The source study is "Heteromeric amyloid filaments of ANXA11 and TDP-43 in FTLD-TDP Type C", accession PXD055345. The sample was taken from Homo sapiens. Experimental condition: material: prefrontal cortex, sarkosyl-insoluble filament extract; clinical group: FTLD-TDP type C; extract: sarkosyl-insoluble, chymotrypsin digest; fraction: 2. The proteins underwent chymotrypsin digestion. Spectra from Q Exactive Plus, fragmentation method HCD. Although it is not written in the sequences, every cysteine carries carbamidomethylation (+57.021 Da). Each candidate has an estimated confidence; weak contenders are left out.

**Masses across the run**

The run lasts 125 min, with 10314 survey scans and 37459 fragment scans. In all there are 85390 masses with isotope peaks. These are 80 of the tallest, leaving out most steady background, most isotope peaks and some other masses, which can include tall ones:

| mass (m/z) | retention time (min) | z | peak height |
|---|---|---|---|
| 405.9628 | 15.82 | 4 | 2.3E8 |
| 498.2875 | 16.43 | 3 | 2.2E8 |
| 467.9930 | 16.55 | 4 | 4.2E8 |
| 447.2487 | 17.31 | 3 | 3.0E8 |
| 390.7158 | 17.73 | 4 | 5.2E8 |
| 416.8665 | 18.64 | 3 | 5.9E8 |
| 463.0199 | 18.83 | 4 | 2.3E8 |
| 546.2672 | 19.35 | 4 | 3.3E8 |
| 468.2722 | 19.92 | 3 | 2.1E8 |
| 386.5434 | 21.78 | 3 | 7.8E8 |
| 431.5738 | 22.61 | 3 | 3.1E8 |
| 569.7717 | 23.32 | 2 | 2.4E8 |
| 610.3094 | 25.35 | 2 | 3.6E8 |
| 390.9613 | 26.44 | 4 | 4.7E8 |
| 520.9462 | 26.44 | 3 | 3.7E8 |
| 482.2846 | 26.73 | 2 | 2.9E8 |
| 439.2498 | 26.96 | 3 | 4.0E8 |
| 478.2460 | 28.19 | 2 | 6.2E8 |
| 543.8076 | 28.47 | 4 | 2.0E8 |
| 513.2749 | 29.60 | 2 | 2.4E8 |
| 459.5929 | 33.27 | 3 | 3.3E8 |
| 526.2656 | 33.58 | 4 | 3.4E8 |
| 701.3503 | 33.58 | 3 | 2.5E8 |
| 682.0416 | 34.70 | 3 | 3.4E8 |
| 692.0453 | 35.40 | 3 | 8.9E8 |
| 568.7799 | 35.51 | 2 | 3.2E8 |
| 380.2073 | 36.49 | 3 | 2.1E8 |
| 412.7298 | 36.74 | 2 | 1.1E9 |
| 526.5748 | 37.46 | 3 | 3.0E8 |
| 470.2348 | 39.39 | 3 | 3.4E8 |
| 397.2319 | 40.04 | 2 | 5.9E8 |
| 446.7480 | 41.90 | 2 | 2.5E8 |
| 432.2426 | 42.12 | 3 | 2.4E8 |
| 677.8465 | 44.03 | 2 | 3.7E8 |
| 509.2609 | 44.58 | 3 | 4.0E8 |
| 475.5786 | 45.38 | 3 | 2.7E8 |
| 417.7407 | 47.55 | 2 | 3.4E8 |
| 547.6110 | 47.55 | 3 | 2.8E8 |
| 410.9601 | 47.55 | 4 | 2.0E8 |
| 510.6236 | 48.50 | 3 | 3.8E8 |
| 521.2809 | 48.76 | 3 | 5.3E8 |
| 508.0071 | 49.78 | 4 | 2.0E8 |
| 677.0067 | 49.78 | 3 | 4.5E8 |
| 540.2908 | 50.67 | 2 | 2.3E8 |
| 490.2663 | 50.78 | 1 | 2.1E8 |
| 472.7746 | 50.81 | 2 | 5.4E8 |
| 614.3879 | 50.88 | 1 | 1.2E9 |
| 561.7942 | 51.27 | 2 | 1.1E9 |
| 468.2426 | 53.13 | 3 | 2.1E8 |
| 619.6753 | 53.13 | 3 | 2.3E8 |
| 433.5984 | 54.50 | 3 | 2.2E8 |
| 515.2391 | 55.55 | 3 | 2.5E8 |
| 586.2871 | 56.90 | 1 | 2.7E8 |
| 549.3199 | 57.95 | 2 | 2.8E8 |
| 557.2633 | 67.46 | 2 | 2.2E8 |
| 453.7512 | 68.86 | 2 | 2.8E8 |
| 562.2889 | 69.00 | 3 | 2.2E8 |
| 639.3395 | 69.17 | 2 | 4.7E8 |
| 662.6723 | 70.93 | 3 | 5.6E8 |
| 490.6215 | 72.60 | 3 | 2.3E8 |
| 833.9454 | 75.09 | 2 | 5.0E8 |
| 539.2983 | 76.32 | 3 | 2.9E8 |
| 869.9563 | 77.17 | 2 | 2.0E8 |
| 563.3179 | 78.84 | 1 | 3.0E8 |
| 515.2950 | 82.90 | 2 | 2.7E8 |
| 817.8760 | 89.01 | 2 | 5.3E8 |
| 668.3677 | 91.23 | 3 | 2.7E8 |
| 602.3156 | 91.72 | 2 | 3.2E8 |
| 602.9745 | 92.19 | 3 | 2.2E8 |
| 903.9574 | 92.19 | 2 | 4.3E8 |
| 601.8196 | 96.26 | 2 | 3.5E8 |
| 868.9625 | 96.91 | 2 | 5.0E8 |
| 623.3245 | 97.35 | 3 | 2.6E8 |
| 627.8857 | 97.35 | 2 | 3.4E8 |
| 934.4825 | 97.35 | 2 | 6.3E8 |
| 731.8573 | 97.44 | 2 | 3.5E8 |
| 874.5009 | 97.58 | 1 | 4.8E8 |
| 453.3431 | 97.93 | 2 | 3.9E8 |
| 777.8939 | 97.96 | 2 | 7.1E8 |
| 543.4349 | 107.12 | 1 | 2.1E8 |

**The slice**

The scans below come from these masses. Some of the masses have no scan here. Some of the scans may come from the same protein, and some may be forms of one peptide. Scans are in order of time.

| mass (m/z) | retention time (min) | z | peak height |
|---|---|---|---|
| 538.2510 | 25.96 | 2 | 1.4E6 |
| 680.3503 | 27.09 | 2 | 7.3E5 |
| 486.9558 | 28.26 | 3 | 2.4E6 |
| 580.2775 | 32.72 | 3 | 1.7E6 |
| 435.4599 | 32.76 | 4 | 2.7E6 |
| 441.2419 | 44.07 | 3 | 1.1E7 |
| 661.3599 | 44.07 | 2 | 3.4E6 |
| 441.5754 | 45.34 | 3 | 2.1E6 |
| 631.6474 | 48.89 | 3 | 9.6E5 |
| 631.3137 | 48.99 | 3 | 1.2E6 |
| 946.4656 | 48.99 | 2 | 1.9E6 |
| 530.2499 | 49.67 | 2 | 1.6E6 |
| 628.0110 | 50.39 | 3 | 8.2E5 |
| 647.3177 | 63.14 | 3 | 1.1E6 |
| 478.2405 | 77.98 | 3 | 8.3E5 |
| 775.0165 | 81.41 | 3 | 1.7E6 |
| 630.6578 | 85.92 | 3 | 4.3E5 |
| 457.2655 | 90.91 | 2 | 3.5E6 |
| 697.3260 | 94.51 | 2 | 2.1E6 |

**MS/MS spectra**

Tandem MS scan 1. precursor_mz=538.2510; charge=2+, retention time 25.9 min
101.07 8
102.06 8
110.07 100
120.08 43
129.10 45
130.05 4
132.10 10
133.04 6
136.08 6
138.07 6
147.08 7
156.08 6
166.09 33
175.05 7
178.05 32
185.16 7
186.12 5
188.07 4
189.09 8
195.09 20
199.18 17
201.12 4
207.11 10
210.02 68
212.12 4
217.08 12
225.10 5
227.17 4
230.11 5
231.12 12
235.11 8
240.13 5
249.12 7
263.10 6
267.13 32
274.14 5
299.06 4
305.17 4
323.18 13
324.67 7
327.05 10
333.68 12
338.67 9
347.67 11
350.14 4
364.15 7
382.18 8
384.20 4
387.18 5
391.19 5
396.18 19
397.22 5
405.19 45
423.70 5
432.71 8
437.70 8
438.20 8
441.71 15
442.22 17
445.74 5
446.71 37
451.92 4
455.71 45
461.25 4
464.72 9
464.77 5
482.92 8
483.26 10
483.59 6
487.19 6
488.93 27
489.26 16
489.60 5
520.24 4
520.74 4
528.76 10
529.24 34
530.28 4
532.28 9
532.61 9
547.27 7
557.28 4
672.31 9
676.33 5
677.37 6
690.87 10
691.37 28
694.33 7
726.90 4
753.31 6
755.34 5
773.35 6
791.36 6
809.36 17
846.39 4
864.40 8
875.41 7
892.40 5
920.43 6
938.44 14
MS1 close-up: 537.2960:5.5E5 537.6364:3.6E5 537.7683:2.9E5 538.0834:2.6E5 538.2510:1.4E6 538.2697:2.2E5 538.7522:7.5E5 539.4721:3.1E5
Assignments:
* 166.09 = y1
* 267.13 = y2
* 753.31 = y6
* 938.44 = y8
* 195.09 = b2
* 323.18 = b3
* 547.27 = b5
* 274.14 = b5^2+
* 347.67 = b6^2+
* 809.36 = b7
* 405.19 = b7^2+
* 455.71 = b8^2+
* 249.12 = y2-18
* 364.15 = y3-18
* 920.43 = y8-18
* 305.17 = b3-18
* 442.22 = b4-18
* 676.33 = b6-18
* 338.67 = b6-18^2+
* 791.36 = b7-18
* 396.18 = b7-18^2+
* 892.40 = b8-18
* 446.71 = b8-18^2+
* 529.24 = p-18^2+
* 186.12 = GK internal
* 189.09 = DT-28 internal
* 207.11 = SF-28 internal
* 217.08 = DT internal
* 225.10 = HS internal
* 235.11 = SF internal
* 263.10 = FD internal
* 350.14 = SFD internal
* 487.19 = HSFD internal
* 110.07 = immonium H
* 120.08 = immonium F
Peptide matches:
#1 HGKHSFDTF 0.99
From: Aldehyde dehydrogenase family 3 member A2 (ALDH3A2, P51648)

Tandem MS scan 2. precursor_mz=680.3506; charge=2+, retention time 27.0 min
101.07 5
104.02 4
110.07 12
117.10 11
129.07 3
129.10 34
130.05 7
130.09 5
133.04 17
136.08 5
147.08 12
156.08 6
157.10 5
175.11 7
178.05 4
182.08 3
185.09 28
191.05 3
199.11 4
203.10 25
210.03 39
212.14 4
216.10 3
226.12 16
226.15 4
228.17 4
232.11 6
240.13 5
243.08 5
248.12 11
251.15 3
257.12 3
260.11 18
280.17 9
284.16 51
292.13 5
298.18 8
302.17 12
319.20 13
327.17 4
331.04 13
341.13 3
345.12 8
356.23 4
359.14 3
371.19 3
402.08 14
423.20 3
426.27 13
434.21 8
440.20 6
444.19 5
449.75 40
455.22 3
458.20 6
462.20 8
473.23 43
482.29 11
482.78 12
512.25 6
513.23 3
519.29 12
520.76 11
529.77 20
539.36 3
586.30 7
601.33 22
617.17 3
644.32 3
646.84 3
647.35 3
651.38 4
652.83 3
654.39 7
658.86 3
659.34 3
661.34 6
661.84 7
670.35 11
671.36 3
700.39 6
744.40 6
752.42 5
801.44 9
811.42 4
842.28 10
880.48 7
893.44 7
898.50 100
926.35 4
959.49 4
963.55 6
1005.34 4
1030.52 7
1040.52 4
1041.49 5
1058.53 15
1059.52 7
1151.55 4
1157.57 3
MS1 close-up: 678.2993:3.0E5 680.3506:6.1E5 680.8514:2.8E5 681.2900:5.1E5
Assignments:
* 147.08 = y1
* 248.12 = y2
* 473.23 = y4
* 601.33 = y5
* 700.39 = y6
* 801.44 = y7
* 898.50 = y8
* 449.75 = y8^2+
* 1058.53 = y9
* 529.77 = y9^2+
* 203.10 = b2
* 302.17 = b3
* 462.20 = b4
* 129.07 = y1-18
* 130.05 = y1-17
* 455.22 = y4-18
* 1040.52 = y9-18
* 1041.49 = y9-17
* 520.76 = y9-18^2+
* 185.09 = b2-18
* 284.16 = b3-18
* 444.19 = b4-18
* 175.11 = a2
* 434.21 = a4
* 199.11 = PT internal
* 226.12 = PQ internal
* 226.15 = KP internal
* 228.17 = VK internal
* 232.11 = VC-28 internal
* 260.11 = VC internal
* 280.17 = PTV-18 internal
* 298.18 = PTV internal
* 327.17 = PQT internal
* 341.13 = CPT-18 internal
* 359.14 = CPT internal
* 426.27 = PTVK internal
* 458.20 = TVCP internal
* 651.38 = PTVKPQ internal
* 101.07 = immonium Q
* 133.04 = immonium C(cam)
Peptide matches:
#1 TTVCPTVKPQTQ 0.99
From: Tyrosine-protein kinase Yes (YES1, P07947)

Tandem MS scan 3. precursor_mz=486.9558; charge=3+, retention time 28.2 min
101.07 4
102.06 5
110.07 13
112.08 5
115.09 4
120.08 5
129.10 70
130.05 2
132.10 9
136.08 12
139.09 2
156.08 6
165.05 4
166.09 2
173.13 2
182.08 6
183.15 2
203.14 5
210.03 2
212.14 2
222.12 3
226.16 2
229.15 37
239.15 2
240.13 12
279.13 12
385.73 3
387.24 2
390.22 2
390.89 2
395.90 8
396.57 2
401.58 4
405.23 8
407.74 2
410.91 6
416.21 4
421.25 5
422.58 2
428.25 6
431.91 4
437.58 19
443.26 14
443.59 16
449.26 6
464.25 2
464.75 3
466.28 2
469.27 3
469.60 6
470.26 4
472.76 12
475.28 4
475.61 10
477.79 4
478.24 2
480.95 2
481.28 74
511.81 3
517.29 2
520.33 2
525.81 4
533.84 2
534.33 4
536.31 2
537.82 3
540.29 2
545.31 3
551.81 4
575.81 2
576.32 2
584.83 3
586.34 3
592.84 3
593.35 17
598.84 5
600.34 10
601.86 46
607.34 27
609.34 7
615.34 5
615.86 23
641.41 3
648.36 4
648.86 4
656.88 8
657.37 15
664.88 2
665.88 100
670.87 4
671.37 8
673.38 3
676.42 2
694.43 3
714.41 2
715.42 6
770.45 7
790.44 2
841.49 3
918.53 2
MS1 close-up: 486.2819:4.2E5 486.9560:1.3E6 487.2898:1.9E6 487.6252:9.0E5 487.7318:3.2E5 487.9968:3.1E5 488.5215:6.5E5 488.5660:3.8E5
Assignments:
* 132.10 = y1
* 229.15 = y2
* 790.44 = y6
* 918.53 = y7
* 537.82 = y8^2+
* 601.86 = y9^2+
* 665.88 = y10^2+
* 477.79 = b7^2+
* 534.33 = b8^2+
* 615.86 = b9^2+
* 592.84 = y9-18^2+
* 593.35 = y9-17^2+
* 656.88 = y10-18^2+
* 657.37 = y10-17^2+
* 239.15 = b2-18
* 240.13 = b2-17
* 469.27 = b7-17^2+
* 525.81 = b8-17^2+
* 607.34 = b9-17^2+
* 480.95 = p-18^3+
* 481.28 = p-17^3+
* 101.07 = immonium Q
* 102.06 = immonium E
* 136.08 = immonium Y
Peptide matches:
#1 KQQRKERLYPL 0.99
From: Large ribosomal subunit protein uL29 (RPL35, P42766)

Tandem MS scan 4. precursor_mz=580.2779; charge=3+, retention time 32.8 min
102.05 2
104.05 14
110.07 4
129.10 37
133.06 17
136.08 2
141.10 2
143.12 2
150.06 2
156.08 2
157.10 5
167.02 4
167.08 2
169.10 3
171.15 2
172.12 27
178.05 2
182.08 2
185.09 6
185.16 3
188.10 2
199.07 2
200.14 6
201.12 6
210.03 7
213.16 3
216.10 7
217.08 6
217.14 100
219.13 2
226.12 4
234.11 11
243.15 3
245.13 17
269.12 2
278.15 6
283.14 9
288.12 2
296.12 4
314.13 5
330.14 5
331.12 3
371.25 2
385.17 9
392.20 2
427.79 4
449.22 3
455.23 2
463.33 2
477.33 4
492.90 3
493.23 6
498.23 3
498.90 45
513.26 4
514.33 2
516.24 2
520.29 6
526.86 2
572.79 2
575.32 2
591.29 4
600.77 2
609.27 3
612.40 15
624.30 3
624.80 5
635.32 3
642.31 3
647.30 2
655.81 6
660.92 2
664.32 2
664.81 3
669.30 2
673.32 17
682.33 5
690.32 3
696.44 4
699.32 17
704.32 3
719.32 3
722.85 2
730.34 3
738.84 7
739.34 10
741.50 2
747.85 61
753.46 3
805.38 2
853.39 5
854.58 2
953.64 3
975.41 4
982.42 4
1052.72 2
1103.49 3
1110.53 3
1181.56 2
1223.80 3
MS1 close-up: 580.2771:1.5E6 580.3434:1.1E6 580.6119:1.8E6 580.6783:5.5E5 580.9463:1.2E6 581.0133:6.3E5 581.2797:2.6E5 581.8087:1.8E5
Assignments:
* 150.06 = y1
* 278.15 = y2
* 392.20 = y3
* 520.29 = y4
* 635.32 = y5
* 853.39 = y7
* 982.42 = y8
* 1110.53 = y9
* 1181.56 = y10
* 591.29 = y10^2+
* 655.81 = y11^2+
* 699.32 = y12^2+
* 747.85 = y13^2+
* 498.90 = y13^3+
* 245.13 = b2
* 647.30 = y11-17^2+
* 690.32 = y12-18^2+
* 738.84 = y13-18^2+
* 739.34 = y13-17^2+
* 217.14 = a2
* 288.12 = SEA internal
* 296.12 = PSE-18 internal
* 314.13 = PSE internal
* 385.17 = PSEA internal
* 513.26 = PSEAK internal
* 642.31 = PSEAKE internal
* 102.05 = immonium E
* 104.05 = immonium M
Peptide matches:
#1 MIPSEAKESMDKNKM 0.99
From: Isocitrate dehydrogenase [NAD] subunit alpha, mitochondrial (IDH3A, P50213)

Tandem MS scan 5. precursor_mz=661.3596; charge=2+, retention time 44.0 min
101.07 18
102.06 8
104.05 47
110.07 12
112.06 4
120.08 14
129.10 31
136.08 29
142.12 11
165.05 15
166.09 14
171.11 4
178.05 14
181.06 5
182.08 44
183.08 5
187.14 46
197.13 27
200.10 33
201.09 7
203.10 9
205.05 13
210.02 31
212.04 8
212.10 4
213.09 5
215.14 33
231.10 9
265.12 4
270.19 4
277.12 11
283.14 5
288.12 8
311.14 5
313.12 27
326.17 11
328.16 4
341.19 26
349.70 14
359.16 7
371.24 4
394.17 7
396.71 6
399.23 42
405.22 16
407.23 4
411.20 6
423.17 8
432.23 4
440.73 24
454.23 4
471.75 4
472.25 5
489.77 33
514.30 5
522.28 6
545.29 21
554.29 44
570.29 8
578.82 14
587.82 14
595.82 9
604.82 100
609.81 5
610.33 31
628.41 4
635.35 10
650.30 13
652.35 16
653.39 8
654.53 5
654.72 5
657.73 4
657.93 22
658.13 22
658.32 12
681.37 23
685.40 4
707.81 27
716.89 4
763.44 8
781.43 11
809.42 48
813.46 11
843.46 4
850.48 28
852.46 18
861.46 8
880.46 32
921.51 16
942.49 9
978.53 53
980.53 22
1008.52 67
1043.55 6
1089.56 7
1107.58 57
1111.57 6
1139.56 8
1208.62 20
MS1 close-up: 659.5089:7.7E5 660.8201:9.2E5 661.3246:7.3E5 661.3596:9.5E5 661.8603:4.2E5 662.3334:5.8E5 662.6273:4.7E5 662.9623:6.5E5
Assignments:
* 166.09 = y1
* 635.35 = y5
* 763.44 = y6
* 850.48 = y7
* 921.51 = y8
* 978.53 = y9
* 489.77 = y9^2+
* 1107.58 = y10
* 554.29 = y10^2+
* 1208.62 = y11
* 604.82 = y11^2+
* 215.14 = b2
* 843.46 = b8
* 514.30 = b10^2+
* 578.82 = b11^2+
* 277.12 = y2-18
* 1089.56 = y10-18
* 545.29 = y10-18^2+
* 595.82 = y11-18^2+
* 197.13 = b2-18
* 326.17 = b3-18
* 454.23 = b5-18
* 187.14 = a2
* 652.35 = p-18^2+
* 288.12 = TEG internal
* 359.16 = TEGA internal
* 102.06 = immonium E
* 120.08 = immonium F
Peptide matches:
#1 ITEGASKRIAEF 0.99
From: Isocitrate dehydrogenase [NAD] subunit alpha, mitochondrial (IDH3A, P50213)
Likely also present: RLEPNAQAQMY [z=2] - y1 182.08, b2 270.19, y2 313.12, b3 399.23, b5 610.33, b6 681.37, b7 809.42, b8 880.46, b9 1008.52, b10 1139.56

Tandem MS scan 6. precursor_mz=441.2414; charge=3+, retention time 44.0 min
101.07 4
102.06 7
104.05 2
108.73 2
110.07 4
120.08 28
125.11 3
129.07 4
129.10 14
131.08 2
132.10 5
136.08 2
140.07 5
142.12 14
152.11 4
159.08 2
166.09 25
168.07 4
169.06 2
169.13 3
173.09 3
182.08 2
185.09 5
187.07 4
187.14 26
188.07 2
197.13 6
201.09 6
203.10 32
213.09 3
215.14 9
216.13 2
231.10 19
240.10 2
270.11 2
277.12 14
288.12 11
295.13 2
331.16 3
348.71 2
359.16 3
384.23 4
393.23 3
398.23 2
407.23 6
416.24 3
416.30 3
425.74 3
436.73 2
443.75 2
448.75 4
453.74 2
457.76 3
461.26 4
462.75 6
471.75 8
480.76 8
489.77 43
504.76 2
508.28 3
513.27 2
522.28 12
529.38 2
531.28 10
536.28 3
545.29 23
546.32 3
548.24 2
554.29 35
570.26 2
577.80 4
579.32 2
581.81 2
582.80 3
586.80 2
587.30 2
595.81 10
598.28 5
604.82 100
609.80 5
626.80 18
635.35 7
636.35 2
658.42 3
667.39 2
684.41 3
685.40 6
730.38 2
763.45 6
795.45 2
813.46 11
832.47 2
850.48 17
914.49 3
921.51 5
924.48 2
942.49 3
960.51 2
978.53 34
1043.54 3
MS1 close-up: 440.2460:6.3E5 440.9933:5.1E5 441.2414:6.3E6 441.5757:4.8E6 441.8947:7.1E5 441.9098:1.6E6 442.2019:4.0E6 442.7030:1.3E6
The same neutral mass as scan 5, at another charge and at about the same time. Shared peaks include that scan's y5, y6, y7, y8, y9, y9^2+, y10^2+ and y11^2+.
Assignments:
* 166.09 = y1
* 295.13 = y2
* 635.35 = y5
* 763.45 = y6
* 850.48 = y7
* 425.74 = y7^2+
* 921.51 = y8
* 461.26 = y8^2+
* 978.53 = y9
* 489.77 = y9^2+
* 554.29 = y10^2+
* 604.82 = y11^2+
* 215.14 = b2
* 277.12 = y2-18
* 832.47 = y7-18
* 480.76 = y9-18^2+
* 545.29 = y10-18^2+
* 595.81 = y11-18^2+
* 197.13 = b2-18
* 187.14 = a2
* 101.07 = GA-28 internal
* 129.07 = GA internal
* 131.08 = AS-28 internal
* 159.08 = AS internal
* 169.06 = EG-18 internal
* 173.09 = AE-28 internal
* 187.07 = EG internal
* 201.09 = AE internal
* 203.10 = TE-28 internal
* 213.09 = TE-18 internal
* 216.13 = SK internal
* 231.10 = TE internal
* 270.11 = TEG-18 internal
* 288.12 = TEG internal
* 359.16 = TEGA internal
* 102.06 = immonium E
* 120.08 = immonium F
Peptide matches:
#1 ITEGASKRIAEF 0.99
From: Isocitrate dehydrogenase [NAD] subunit alpha, mitochondrial (IDH3A, P50213)

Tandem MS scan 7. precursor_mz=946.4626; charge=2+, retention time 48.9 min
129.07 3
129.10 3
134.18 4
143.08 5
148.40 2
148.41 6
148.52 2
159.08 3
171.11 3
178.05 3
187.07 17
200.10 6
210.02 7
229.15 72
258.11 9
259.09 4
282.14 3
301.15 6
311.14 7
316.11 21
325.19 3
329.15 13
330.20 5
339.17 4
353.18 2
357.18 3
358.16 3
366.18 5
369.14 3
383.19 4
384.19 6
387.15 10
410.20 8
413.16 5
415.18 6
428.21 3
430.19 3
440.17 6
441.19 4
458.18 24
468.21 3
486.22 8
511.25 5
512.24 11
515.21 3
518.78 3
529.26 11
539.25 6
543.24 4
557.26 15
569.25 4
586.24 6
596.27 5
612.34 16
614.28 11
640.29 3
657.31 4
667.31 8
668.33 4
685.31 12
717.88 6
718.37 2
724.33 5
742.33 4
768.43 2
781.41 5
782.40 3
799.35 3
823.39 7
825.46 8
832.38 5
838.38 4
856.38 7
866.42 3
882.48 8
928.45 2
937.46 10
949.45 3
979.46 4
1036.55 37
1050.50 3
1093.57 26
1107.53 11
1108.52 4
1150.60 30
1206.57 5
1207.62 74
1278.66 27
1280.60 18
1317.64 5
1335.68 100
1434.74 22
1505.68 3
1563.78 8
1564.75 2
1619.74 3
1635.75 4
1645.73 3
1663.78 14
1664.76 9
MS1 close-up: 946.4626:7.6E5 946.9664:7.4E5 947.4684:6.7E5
Assignments:
* 229.15 = y2
* 330.20 = y3
* 612.34 = y7
* 768.43 = y8
* 825.46 = y9
* 882.48 = y10
* 1036.55 = y12
* 518.78 = y12^2+
* 1093.57 = y13
* 1150.60 = y14
* 1207.62 = y15
* 1278.66 = y16
* 1335.68 = y17
* 1434.74 = y18
* 717.88 = y18^2+
* 1563.78 = y19
* 782.40 = y19^2+
* 143.08 = b2
* 200.10 = b3
* 329.15 = b4
* 458.18 = b5
* 557.26 = b6
* 614.28 = b7
* 685.31 = b8
* 742.33 = b9
* 799.35 = b10
* 856.38 = b11
* 1280.60 = b16
* 1663.78 = b21
* 832.38 = b21^2+
* 866.42 = y21-18^2+
* 311.14 = b4-18
* 539.25 = b6-18
* 596.27 = b7-18
* 667.31 = b8-18
* 724.33 = b9-18
* 823.39 = b21-18^2+
* 301.15 = a4
* 430.19 = a5
* 529.26 = a6
* 937.46 = p-18^2+
* 129.07 = AG internal
* 159.08 = GT internal
* 187.07 = GE internal
* 258.11 = AGE internal
* 259.09 = EE internal
* 316.11 = GEE internal
* 357.18 = EVGA internal
* 358.16 = EEV internal
* 384.19 = PGAGT internal
* 387.15 = AGEE internal
* 415.18 = GEEV internal
Peptide matches:
#1 AAGEEVGAGGGPGGGRPGAGTPL 0.99
From: Tumor protein p63-regulated gene 1-like protein (TPRG1L, Q5T0D9)

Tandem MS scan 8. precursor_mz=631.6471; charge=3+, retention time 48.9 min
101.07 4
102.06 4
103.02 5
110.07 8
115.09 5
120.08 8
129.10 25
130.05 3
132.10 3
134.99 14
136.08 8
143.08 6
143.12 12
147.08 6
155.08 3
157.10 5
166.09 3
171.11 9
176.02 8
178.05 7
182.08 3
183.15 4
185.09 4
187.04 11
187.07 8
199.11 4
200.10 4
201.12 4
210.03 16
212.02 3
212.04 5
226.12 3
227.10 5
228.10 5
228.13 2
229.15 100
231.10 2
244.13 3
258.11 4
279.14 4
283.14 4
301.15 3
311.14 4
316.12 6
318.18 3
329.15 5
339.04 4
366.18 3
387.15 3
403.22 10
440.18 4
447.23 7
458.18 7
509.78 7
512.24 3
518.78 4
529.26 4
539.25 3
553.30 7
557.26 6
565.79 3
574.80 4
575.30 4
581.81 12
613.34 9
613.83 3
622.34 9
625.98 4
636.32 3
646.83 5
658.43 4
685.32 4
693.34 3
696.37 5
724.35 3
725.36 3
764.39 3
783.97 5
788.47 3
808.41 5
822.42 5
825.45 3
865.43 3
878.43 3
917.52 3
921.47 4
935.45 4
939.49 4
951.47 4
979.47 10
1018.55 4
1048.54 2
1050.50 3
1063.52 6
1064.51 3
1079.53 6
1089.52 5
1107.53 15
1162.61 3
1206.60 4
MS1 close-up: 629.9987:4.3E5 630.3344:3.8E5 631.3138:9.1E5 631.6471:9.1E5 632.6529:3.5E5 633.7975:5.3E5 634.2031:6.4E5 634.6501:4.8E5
Assignments:
* 132.10 = y1
* 229.15 = y2
* 825.45 = y9
* 939.49 = y11
* 518.78 = y12^2+
* 143.08 = b2
* 200.10 = b3
* 329.15 = b4
* 458.18 = b5
* 557.26 = b6
* 685.32 = b8
* 921.47 = y11-18
* 1018.55 = y12-18
* 509.78 = y12-18^2+
* 311.14 = b4-18
* 440.18 = b5-18
* 539.25 = b6-18
* 115.09 = a2
* 301.15 = a4
* 529.26 = a6
* 226.12 = PGA internal
* 228.13 = VGA internal
* 258.11 = AGE internal
* 283.14 = PGAG internal
* 316.12 = GEE internal
* 387.15 = AGEE internal
* 102.06 = immonium E
Peptide matches:
#1 AAGEEVGAGGGPGGGRPGAGTPL picked at isotope +1 0.99
From: Tumor protein p63-regulated gene 1-like protein (TPRG1L, Q5T0D9)

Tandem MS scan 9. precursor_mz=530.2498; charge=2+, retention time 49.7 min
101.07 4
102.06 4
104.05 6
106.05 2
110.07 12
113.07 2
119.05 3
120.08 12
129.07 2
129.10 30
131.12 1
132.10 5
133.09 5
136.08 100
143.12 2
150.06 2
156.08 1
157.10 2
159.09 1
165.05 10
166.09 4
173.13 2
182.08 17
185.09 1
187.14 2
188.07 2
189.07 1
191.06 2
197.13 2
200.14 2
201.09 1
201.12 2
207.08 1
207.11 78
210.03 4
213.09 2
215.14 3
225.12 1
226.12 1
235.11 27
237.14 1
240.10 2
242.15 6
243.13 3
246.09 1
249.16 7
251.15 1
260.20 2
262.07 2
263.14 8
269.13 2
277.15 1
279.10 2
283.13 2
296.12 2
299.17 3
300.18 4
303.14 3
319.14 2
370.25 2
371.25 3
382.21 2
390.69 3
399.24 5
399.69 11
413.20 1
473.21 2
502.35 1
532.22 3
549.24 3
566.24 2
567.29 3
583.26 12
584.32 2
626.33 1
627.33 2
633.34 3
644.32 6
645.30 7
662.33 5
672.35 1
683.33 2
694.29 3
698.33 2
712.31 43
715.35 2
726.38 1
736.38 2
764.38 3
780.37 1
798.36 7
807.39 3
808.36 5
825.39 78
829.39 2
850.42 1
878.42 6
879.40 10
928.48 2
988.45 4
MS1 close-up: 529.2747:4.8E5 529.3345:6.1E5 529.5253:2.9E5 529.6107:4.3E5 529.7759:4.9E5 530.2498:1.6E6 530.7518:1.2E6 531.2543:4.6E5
Assignments:
* 182.08 = y1
* 296.12 = y2
* 583.26 = y4
* 712.31 = y5
* 825.39 = y6
* 413.20 = y6^2+
* 988.45 = y7
* 235.11 = b2
* 633.34 = b5
* 764.38 = b6
* 878.42 = b7
* 279.10 = y2-17
* 566.24 = y4-17
* 808.36 = y6-17
* 207.11 = a2
* 736.38 = a6
* 850.42 = a7
* 246.09 = MN internal
* 249.16 = YI-28 internal
* 277.15 = YI internal
* 102.06 = immonium E
* 104.05 = immonium M
* 136.08 = immonium Y
Peptide matches:
#1 AYIERMNY 0.99
From: Tyrosine-protein kinase Yes (YES1, P07947) (or a close relative)

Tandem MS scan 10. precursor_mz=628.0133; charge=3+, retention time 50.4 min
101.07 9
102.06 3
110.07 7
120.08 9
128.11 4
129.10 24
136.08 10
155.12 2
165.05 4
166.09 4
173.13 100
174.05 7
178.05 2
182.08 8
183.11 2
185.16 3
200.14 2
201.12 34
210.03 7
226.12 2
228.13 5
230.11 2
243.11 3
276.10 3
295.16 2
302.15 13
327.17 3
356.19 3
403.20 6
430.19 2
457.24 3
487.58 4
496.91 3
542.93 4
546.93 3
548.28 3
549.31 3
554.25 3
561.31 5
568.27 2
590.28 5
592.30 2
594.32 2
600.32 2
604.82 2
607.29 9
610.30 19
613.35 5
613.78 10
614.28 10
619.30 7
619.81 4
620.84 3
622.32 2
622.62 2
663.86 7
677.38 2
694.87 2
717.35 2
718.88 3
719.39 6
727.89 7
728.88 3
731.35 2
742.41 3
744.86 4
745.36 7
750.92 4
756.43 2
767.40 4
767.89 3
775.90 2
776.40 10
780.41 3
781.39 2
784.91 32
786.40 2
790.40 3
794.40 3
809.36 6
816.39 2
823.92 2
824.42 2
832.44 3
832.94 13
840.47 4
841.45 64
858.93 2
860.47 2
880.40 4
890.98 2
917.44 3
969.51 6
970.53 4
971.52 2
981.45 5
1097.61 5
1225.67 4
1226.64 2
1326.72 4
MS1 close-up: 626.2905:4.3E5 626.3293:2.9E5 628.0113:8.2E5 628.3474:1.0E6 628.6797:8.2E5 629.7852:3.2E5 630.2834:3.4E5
Assignments:
* 182.08 = y1
* 457.24 = y3
* 613.35 = y4
* 840.47 = y6
* 969.51 = y7
* 1097.61 = y8
* 549.31 = y8^2+
* 1225.67 = y9
* 1326.72 = y10
* 663.86 = y10^2+
* 727.89 = y11^2+
* 784.91 = y12^2+
* 841.45 = y13^2+
* 561.31 = y13^3+
* 890.98 = y14^2+
* 594.32 = y14^3+
* 201.12 = b2
* 604.82 = y9-17^2+
* 718.88 = y11-18^2+
* 776.40 = y12-17^2+
* 832.44 = y13-18^2+
* 832.94 = y13-17^2+
* 183.11 = b2-18
* 767.40 = b7-18
* 173.13 = a2
* 200.14 = IN-28 internal
* 228.13 = IN internal
* 230.11 = QT internal
* 243.11 = NQ internal
* 356.19 = INQ internal
* 101.07 = immonium Q
* 102.06 = immonium E
* 120.08 = immonium F
* 136.08 = immonium Y
Peptide matches:
#1 TVINQTQKENLRKFY 0.99
From: Large ribosomal subunit protein uL29 (RPL35, P42766)

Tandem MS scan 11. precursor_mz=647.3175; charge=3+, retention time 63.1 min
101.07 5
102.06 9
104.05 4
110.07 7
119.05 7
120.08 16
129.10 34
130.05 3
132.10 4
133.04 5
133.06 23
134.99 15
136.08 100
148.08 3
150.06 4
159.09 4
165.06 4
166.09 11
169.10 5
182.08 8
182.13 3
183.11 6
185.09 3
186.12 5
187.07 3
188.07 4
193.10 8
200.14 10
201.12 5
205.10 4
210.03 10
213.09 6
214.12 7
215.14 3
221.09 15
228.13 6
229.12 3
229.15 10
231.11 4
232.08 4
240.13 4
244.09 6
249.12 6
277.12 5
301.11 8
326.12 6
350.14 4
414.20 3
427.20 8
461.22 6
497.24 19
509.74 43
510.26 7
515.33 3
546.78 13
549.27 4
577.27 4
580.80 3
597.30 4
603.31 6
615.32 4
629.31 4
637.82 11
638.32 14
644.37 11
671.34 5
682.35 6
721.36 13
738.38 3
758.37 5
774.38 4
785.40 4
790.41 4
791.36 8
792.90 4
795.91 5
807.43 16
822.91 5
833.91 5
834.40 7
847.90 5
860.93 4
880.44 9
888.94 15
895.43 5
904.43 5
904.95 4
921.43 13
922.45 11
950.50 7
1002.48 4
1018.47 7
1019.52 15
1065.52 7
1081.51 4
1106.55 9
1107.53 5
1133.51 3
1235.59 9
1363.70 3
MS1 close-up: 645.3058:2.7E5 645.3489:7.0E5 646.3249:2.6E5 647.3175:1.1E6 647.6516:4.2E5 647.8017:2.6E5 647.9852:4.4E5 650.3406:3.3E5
Assignments:
* 133.06 = y1
* 515.33 = y4
* 644.37 = y5
* 807.43 = y6
* 922.45 = y7
* 1019.52 = y8
* 510.26 = y8^2+
* 1106.55 = y9
* 1235.59 = y10
* 1363.70 = y11
* 682.35 = y11^2+
* 795.91 = y13^2+
* 888.94 = y15^2+
* 221.09 = b2
* 350.14 = b3
* 577.27 = b5
* 834.40 = b7
* 921.43 = b8
* 461.22 = b8^2+
* 1018.47 = b9
* 509.74 = b9^2+
* 1133.51 = b10
* 791.36 = b13^2+
* 847.90 = b14^2+
* 904.43 = b15^2+
* 228.13 = y2-18
* 229.12 = y2-17
* 790.41 = y6-17
* 1002.48 = y8-17
* 880.44 = y15-17^2+
* 895.43 = b15-18^2+
* 193.10 = a2
* 549.27 = a5
* 185.09 = SP internal
* 187.07 = GE internal
* 213.09 = PD internal
* 244.09 = EN internal
* 301.11 = GEN internal
* 414.20 = GENI internal
* 774.38 = PDYERI internal
* 102.06 = immonium E
* 136.08 = immonium Y
Peptide matches:
#1 YGENIKESPDYERIIN 0.99
From: Aldehyde dehydrogenase family 3 member A2 (ALDH3A2, P51648)

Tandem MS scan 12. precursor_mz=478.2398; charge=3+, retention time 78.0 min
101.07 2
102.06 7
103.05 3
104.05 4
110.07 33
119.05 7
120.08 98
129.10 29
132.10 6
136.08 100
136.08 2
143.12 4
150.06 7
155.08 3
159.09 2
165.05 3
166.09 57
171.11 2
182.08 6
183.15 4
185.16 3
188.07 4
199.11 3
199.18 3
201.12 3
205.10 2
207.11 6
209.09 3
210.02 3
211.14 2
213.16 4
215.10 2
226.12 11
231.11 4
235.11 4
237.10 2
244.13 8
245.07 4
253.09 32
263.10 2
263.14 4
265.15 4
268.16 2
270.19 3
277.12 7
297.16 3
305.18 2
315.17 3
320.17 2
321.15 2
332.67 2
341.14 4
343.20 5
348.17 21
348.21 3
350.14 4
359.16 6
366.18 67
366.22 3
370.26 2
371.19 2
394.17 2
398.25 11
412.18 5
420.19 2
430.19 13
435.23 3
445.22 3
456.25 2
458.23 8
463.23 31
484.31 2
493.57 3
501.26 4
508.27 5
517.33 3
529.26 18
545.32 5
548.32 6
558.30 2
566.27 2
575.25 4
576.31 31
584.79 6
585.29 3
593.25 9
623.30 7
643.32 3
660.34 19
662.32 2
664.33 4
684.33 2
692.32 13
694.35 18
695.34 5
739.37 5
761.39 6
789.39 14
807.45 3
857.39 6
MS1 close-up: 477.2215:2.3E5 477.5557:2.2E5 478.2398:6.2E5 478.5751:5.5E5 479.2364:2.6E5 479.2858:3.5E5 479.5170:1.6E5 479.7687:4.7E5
Assignments:
* 166.09 = y1
* 265.15 = y2
* 508.27 = y4
* 623.30 = y5
* 694.35 = y6
* 253.09 = b2
* 366.18 = b3
* 463.23 = b4
* 576.31 = b5
* 739.37 = b6
* 348.17 = b3-18
* 445.22 = b4-18
* 558.30 = b5-18
* 435.23 = a4
* 183.15 = IP-28 internal
* 207.11 = YA-28 internal
* 211.14 = IP internal
* 215.10 = DV internal
* 235.11 = YA internal
* 244.13 = DK internal
* 315.17 = ADK internal
* 343.20 = KDV internal
* 359.16 = DKD internal
* 430.19 = ADKD internal
* 458.23 = DKDV internal
* 110.07 = immonium H
* 120.08 = immonium F
* 136.08 = immonium Y
Peptide matches:
#1 HDIPIYADKDVF 0.99
From: Inorganic pyrophosphatase (PPA1, Q15181)

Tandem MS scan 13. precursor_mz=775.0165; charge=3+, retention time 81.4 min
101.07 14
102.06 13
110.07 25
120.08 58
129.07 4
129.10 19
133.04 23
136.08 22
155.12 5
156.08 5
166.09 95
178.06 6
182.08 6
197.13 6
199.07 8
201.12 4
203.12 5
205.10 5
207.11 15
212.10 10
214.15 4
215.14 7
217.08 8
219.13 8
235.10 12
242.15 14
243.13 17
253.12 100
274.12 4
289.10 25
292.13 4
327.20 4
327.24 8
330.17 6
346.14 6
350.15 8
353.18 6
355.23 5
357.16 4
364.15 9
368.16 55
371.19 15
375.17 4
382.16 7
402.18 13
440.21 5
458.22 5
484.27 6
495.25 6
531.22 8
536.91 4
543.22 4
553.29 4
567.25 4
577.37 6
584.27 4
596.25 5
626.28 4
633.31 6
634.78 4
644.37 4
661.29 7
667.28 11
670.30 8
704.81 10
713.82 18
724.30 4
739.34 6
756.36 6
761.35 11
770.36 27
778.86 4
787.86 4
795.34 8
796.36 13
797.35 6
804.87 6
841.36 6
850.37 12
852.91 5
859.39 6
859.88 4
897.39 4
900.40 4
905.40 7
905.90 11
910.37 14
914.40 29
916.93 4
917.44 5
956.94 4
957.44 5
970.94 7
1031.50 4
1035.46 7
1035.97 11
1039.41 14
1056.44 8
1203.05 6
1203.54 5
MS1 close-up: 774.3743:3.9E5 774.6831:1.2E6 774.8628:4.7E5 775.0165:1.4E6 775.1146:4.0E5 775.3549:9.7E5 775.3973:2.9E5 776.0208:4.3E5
Assignments:
* 166.09 = y1
* 253.12 = y2
* 382.16 = y3
* 368.16 = b3
* 596.25 = b5
* 667.28 = b6
* 724.30 = b7
* 795.34 = b8
* 910.37 = b9
* 1039.41 = b10
* 634.78 = b12^2+
* 670.30 = b13^2+
* 713.82 = b14^2+
* 770.36 = b15^2+
* 850.37 = b16^2+
* 914.40 = b17^2+
* 970.94 = b18^2+
* 1035.46 = b19^2+
* 235.10 = y2-18
* 364.15 = y3-18
* 633.31 = y11-18^2+
* 350.15 = b3-18
* 661.29 = b13-18^2+
* 704.81 = b14-18^2+
* 761.35 = b15-18^2+
* 841.36 = b16-18^2+
* 905.40 = b17-18^2+
* 905.90 = b17-17^2+
* 129.07 = AG internal
* 199.07 = ES-18 internal
* 201.12 = SL internal
* 214.15 = QL-28 internal
* 215.14 = LE-28 internal
* 217.08 = ES internal
* 242.15 = QL internal
* 243.13 = LE internal
* 274.12 = LC internal
* 289.10 = CQ internal
* 330.17 = LES internal
* 353.18 = QLE-18 internal
* 357.16 = PMAG internal
* 371.19 = QLE internal
* 402.18 = LCQ internal
* 458.22 = QLES internal
* 531.22 = CQLE internal
* 543.22 = PMAGAD internal
* 101.07 = immonium Q
* 102.06 = immonium E
* 110.07 = immonium H
* 120.08 = immonium F
* 133.04 = immonium C(cam)
* 1035.97 = b19^2+ 13C
Peptide matches:
#1 TEHPMAGADEKTASLCQLESF picked at isotope +1 0.99
From: Tumor protein p63-regulated gene 1-like protein (TPRG1L, Q5T0D9)

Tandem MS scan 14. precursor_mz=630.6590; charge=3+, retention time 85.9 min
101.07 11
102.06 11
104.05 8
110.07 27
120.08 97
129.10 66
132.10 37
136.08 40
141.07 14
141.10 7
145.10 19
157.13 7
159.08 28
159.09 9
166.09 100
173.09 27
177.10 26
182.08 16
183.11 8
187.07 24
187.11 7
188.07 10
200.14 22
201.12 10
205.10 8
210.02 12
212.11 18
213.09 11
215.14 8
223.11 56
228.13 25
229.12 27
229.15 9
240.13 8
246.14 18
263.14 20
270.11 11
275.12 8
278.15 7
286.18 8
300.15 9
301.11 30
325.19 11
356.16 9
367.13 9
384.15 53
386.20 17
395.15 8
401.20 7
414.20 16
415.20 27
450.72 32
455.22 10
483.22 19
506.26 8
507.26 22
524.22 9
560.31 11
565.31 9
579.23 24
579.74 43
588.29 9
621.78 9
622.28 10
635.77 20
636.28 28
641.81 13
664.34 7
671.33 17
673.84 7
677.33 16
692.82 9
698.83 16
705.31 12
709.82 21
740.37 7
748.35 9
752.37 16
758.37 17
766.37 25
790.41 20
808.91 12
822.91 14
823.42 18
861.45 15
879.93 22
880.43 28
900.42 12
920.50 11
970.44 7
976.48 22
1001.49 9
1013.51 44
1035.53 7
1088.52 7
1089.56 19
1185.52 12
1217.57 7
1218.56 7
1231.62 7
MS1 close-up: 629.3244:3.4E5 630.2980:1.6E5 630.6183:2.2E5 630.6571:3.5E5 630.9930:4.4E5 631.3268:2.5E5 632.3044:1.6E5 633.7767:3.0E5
Assignments:
* 132.10 = y1
* 246.14 = y2
* 920.50 = y7
* 1035.53 = y8
* 187.07 = b2
* 301.11 = b3
* 414.20 = b4
* 671.33 = b6
* 758.37 = b7
* 970.44 = b9
* 709.82 = b12^2+
* 766.37 = b13^2+
* 822.91 = b14^2+
* 879.93 = b15^2+
* 228.13 = y2-18
* 229.12 = y2-17
* 263.14 = b5-17^2+
* 740.37 = b7-18
* 159.08 = a2
* 386.20 = a4
* 102.06 = immonium E
* 136.08 = immonium Y
* 823.42 = b14^2+ 13C
* 880.43 = b15^2+ 13C
Peptide matches:
#1 GENIKESPDYERIINL 0.99
From: Aldehyde dehydrogenase family 3 member A2 (ALDH3A2, P51648)

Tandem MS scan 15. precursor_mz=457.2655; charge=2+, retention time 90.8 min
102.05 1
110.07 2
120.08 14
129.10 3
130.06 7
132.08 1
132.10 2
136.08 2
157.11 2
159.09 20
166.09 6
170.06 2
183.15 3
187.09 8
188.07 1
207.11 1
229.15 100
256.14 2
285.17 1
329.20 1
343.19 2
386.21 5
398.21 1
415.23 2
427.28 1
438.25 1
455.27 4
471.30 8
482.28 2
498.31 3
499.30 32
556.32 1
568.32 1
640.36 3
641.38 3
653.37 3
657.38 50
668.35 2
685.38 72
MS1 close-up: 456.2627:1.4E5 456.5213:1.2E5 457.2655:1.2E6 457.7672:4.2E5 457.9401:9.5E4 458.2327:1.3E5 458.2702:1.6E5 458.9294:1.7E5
Assignments:
* 132.10 = y1
* 229.15 = y2
* 415.23 = y3
* 285.17 = b2
* 386.21 = b3
* 499.30 = b4
* 685.38 = b5
* 343.19 = b5^2+
* 482.28 = b4-17
* 668.35 = b5-17
* 471.30 = a4
* 657.38 = a5
* 159.09 = immonium W
Peptide matches:
#1 RQTLWPL 0.98
From: Tumor protein p63-regulated gene 1-like protein (TPRG1L, Q5T0D9)

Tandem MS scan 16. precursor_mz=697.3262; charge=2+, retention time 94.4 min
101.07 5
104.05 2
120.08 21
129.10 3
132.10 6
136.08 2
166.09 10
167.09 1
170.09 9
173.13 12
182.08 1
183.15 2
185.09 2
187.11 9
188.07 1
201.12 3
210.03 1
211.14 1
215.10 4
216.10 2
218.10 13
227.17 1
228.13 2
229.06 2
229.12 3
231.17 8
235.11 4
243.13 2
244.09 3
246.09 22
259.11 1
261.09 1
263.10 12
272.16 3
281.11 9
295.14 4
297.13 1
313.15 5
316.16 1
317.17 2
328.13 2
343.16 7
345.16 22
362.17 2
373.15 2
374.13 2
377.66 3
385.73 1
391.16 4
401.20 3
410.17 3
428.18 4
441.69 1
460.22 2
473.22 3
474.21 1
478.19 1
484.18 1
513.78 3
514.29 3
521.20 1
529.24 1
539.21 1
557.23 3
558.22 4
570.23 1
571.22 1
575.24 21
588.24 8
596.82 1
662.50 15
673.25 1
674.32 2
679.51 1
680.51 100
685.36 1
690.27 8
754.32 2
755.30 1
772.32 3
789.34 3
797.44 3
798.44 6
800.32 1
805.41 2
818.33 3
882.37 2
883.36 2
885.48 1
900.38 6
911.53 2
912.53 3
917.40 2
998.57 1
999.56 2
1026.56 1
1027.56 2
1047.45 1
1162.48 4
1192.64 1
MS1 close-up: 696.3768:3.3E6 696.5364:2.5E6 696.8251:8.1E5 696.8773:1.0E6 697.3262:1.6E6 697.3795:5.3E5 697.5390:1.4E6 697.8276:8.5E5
Assignments:
* 132.10 = y1
* 231.17 = y2
* 805.41 = y7
* 246.09 = b2
* 345.16 = b3
* 473.22 = b4
* 588.24 = b5
* 772.32 = b7
* 900.38 = b8
* 1047.45 = b9
* 1162.48 = b10
* 229.06 = b2-17
* 328.13 = b3-17
* 571.22 = b5-17
* 754.32 = b7-18
* 755.30 = b7-17
* 882.37 = b8-18
* 883.36 = b8-17
* 218.10 = a2
* 317.17 = a3
* 295.14 = PSQ-18 internal
* 313.15 = PSQ internal
* 343.16 = VQD internal
* 362.17 = FDV internal
* 391.16 = QFD internal
* 428.18 = QDPS internal
* 478.19 = SQFD internal
* 575.24 = PSQFD internal
* 101.07 = immonium Q
* 104.05 = immonium M
* 120.08 = immonium F
Peptide matches:
#1 NMVQDPSQFDVL picked at isotope +1 0.99
From: Isocitrate dehydrogenase [NAD] subunit alpha, mitochondrial (IDH3A, P50213)

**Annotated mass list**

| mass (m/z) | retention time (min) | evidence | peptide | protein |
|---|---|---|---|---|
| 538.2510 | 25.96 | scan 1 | HGKHSFDTF | ALDH3A2 |
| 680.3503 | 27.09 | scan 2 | TTVCPTVKPQTQ | YES1 |
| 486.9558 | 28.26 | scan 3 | KQQRKERLYPL | RPL35 |
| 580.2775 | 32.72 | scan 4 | MIPSEAKESMDKNKM | IDH3A |
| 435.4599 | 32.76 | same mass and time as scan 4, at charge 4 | MIPSEAKESMDKNKM | IDH3A |
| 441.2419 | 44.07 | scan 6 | ITEGASKRIAEF | IDH3A |
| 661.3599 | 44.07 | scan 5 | ITEGASKRIAEF | IDH3A |
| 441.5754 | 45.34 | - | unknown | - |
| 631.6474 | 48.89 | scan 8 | AAGEEVGAGGGPGGGRPGAGTPL picked at isotope +1 | TPRG1L |
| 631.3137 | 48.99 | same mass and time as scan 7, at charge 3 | AAGEEVGAGGGPGGGRPGAGTPL | TPRG1L |
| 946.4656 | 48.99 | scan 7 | AAGEEVGAGGGPGGGRPGAGTPL | TPRG1L |
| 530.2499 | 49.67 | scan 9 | AYIERMNY | YES1 (or a close relative) |
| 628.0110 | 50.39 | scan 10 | TVINQTQKENLRKFY | RPL35 |
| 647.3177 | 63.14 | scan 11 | YGENIKESPDYERIIN | ALDH3A2 |
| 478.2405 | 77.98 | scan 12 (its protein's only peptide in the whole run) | HDIPIYADKDVF | PPA1 (rests on one peptide) |
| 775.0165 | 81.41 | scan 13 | TEHPMAGADEKTASLCQLESF picked at isotope +1 | TPRG1L |
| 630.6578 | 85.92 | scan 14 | GENIKESPDYERIINL | ALDH3A2 |
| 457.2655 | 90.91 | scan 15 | RQTLWPL | TPRG1L |
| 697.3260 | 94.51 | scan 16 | NMVQDPSQFDVL picked at isotope +1 | IDH3A |

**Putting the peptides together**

- Scans 1, 11 and 14: 3 peptides of Aldehyde dehydrogenase family 3 member A2 (ALDH3A2, P51648). These scans cover residues 269-285 and 411-419 of its 485 residues.
- Scans 2 and 9: 2 peptides of Tyrosine-protein kinase Yes (YES1, P07947). These scans cover residues 252-263 and 385-392 of its 543 residues. 1 of the peptides could also come from a close relative.
- Scans 3 and 10: 2 peptides of Large ribosomal subunit protein uL29 (RPL35, P42766). These scans cover residues 59-73 and 106-116 of its 123 residues.
- Scans 4, 5, 6 and 16: 3 peptides of Isocitrate dehydrogenase [NAD] subunit alpha, mitochondrial (IDH3A, P50213). These scans cover residues 79-93, 171-182 and 238-249 of its 366 residues.
- Scans 7, 8, 13 and 15: 3 peptides of Tumor protein p63-regulated gene 1-like protein (TPRG1L, Q5T0D9). These scans cover residues 20-49 and 192-212 of its 272 residues.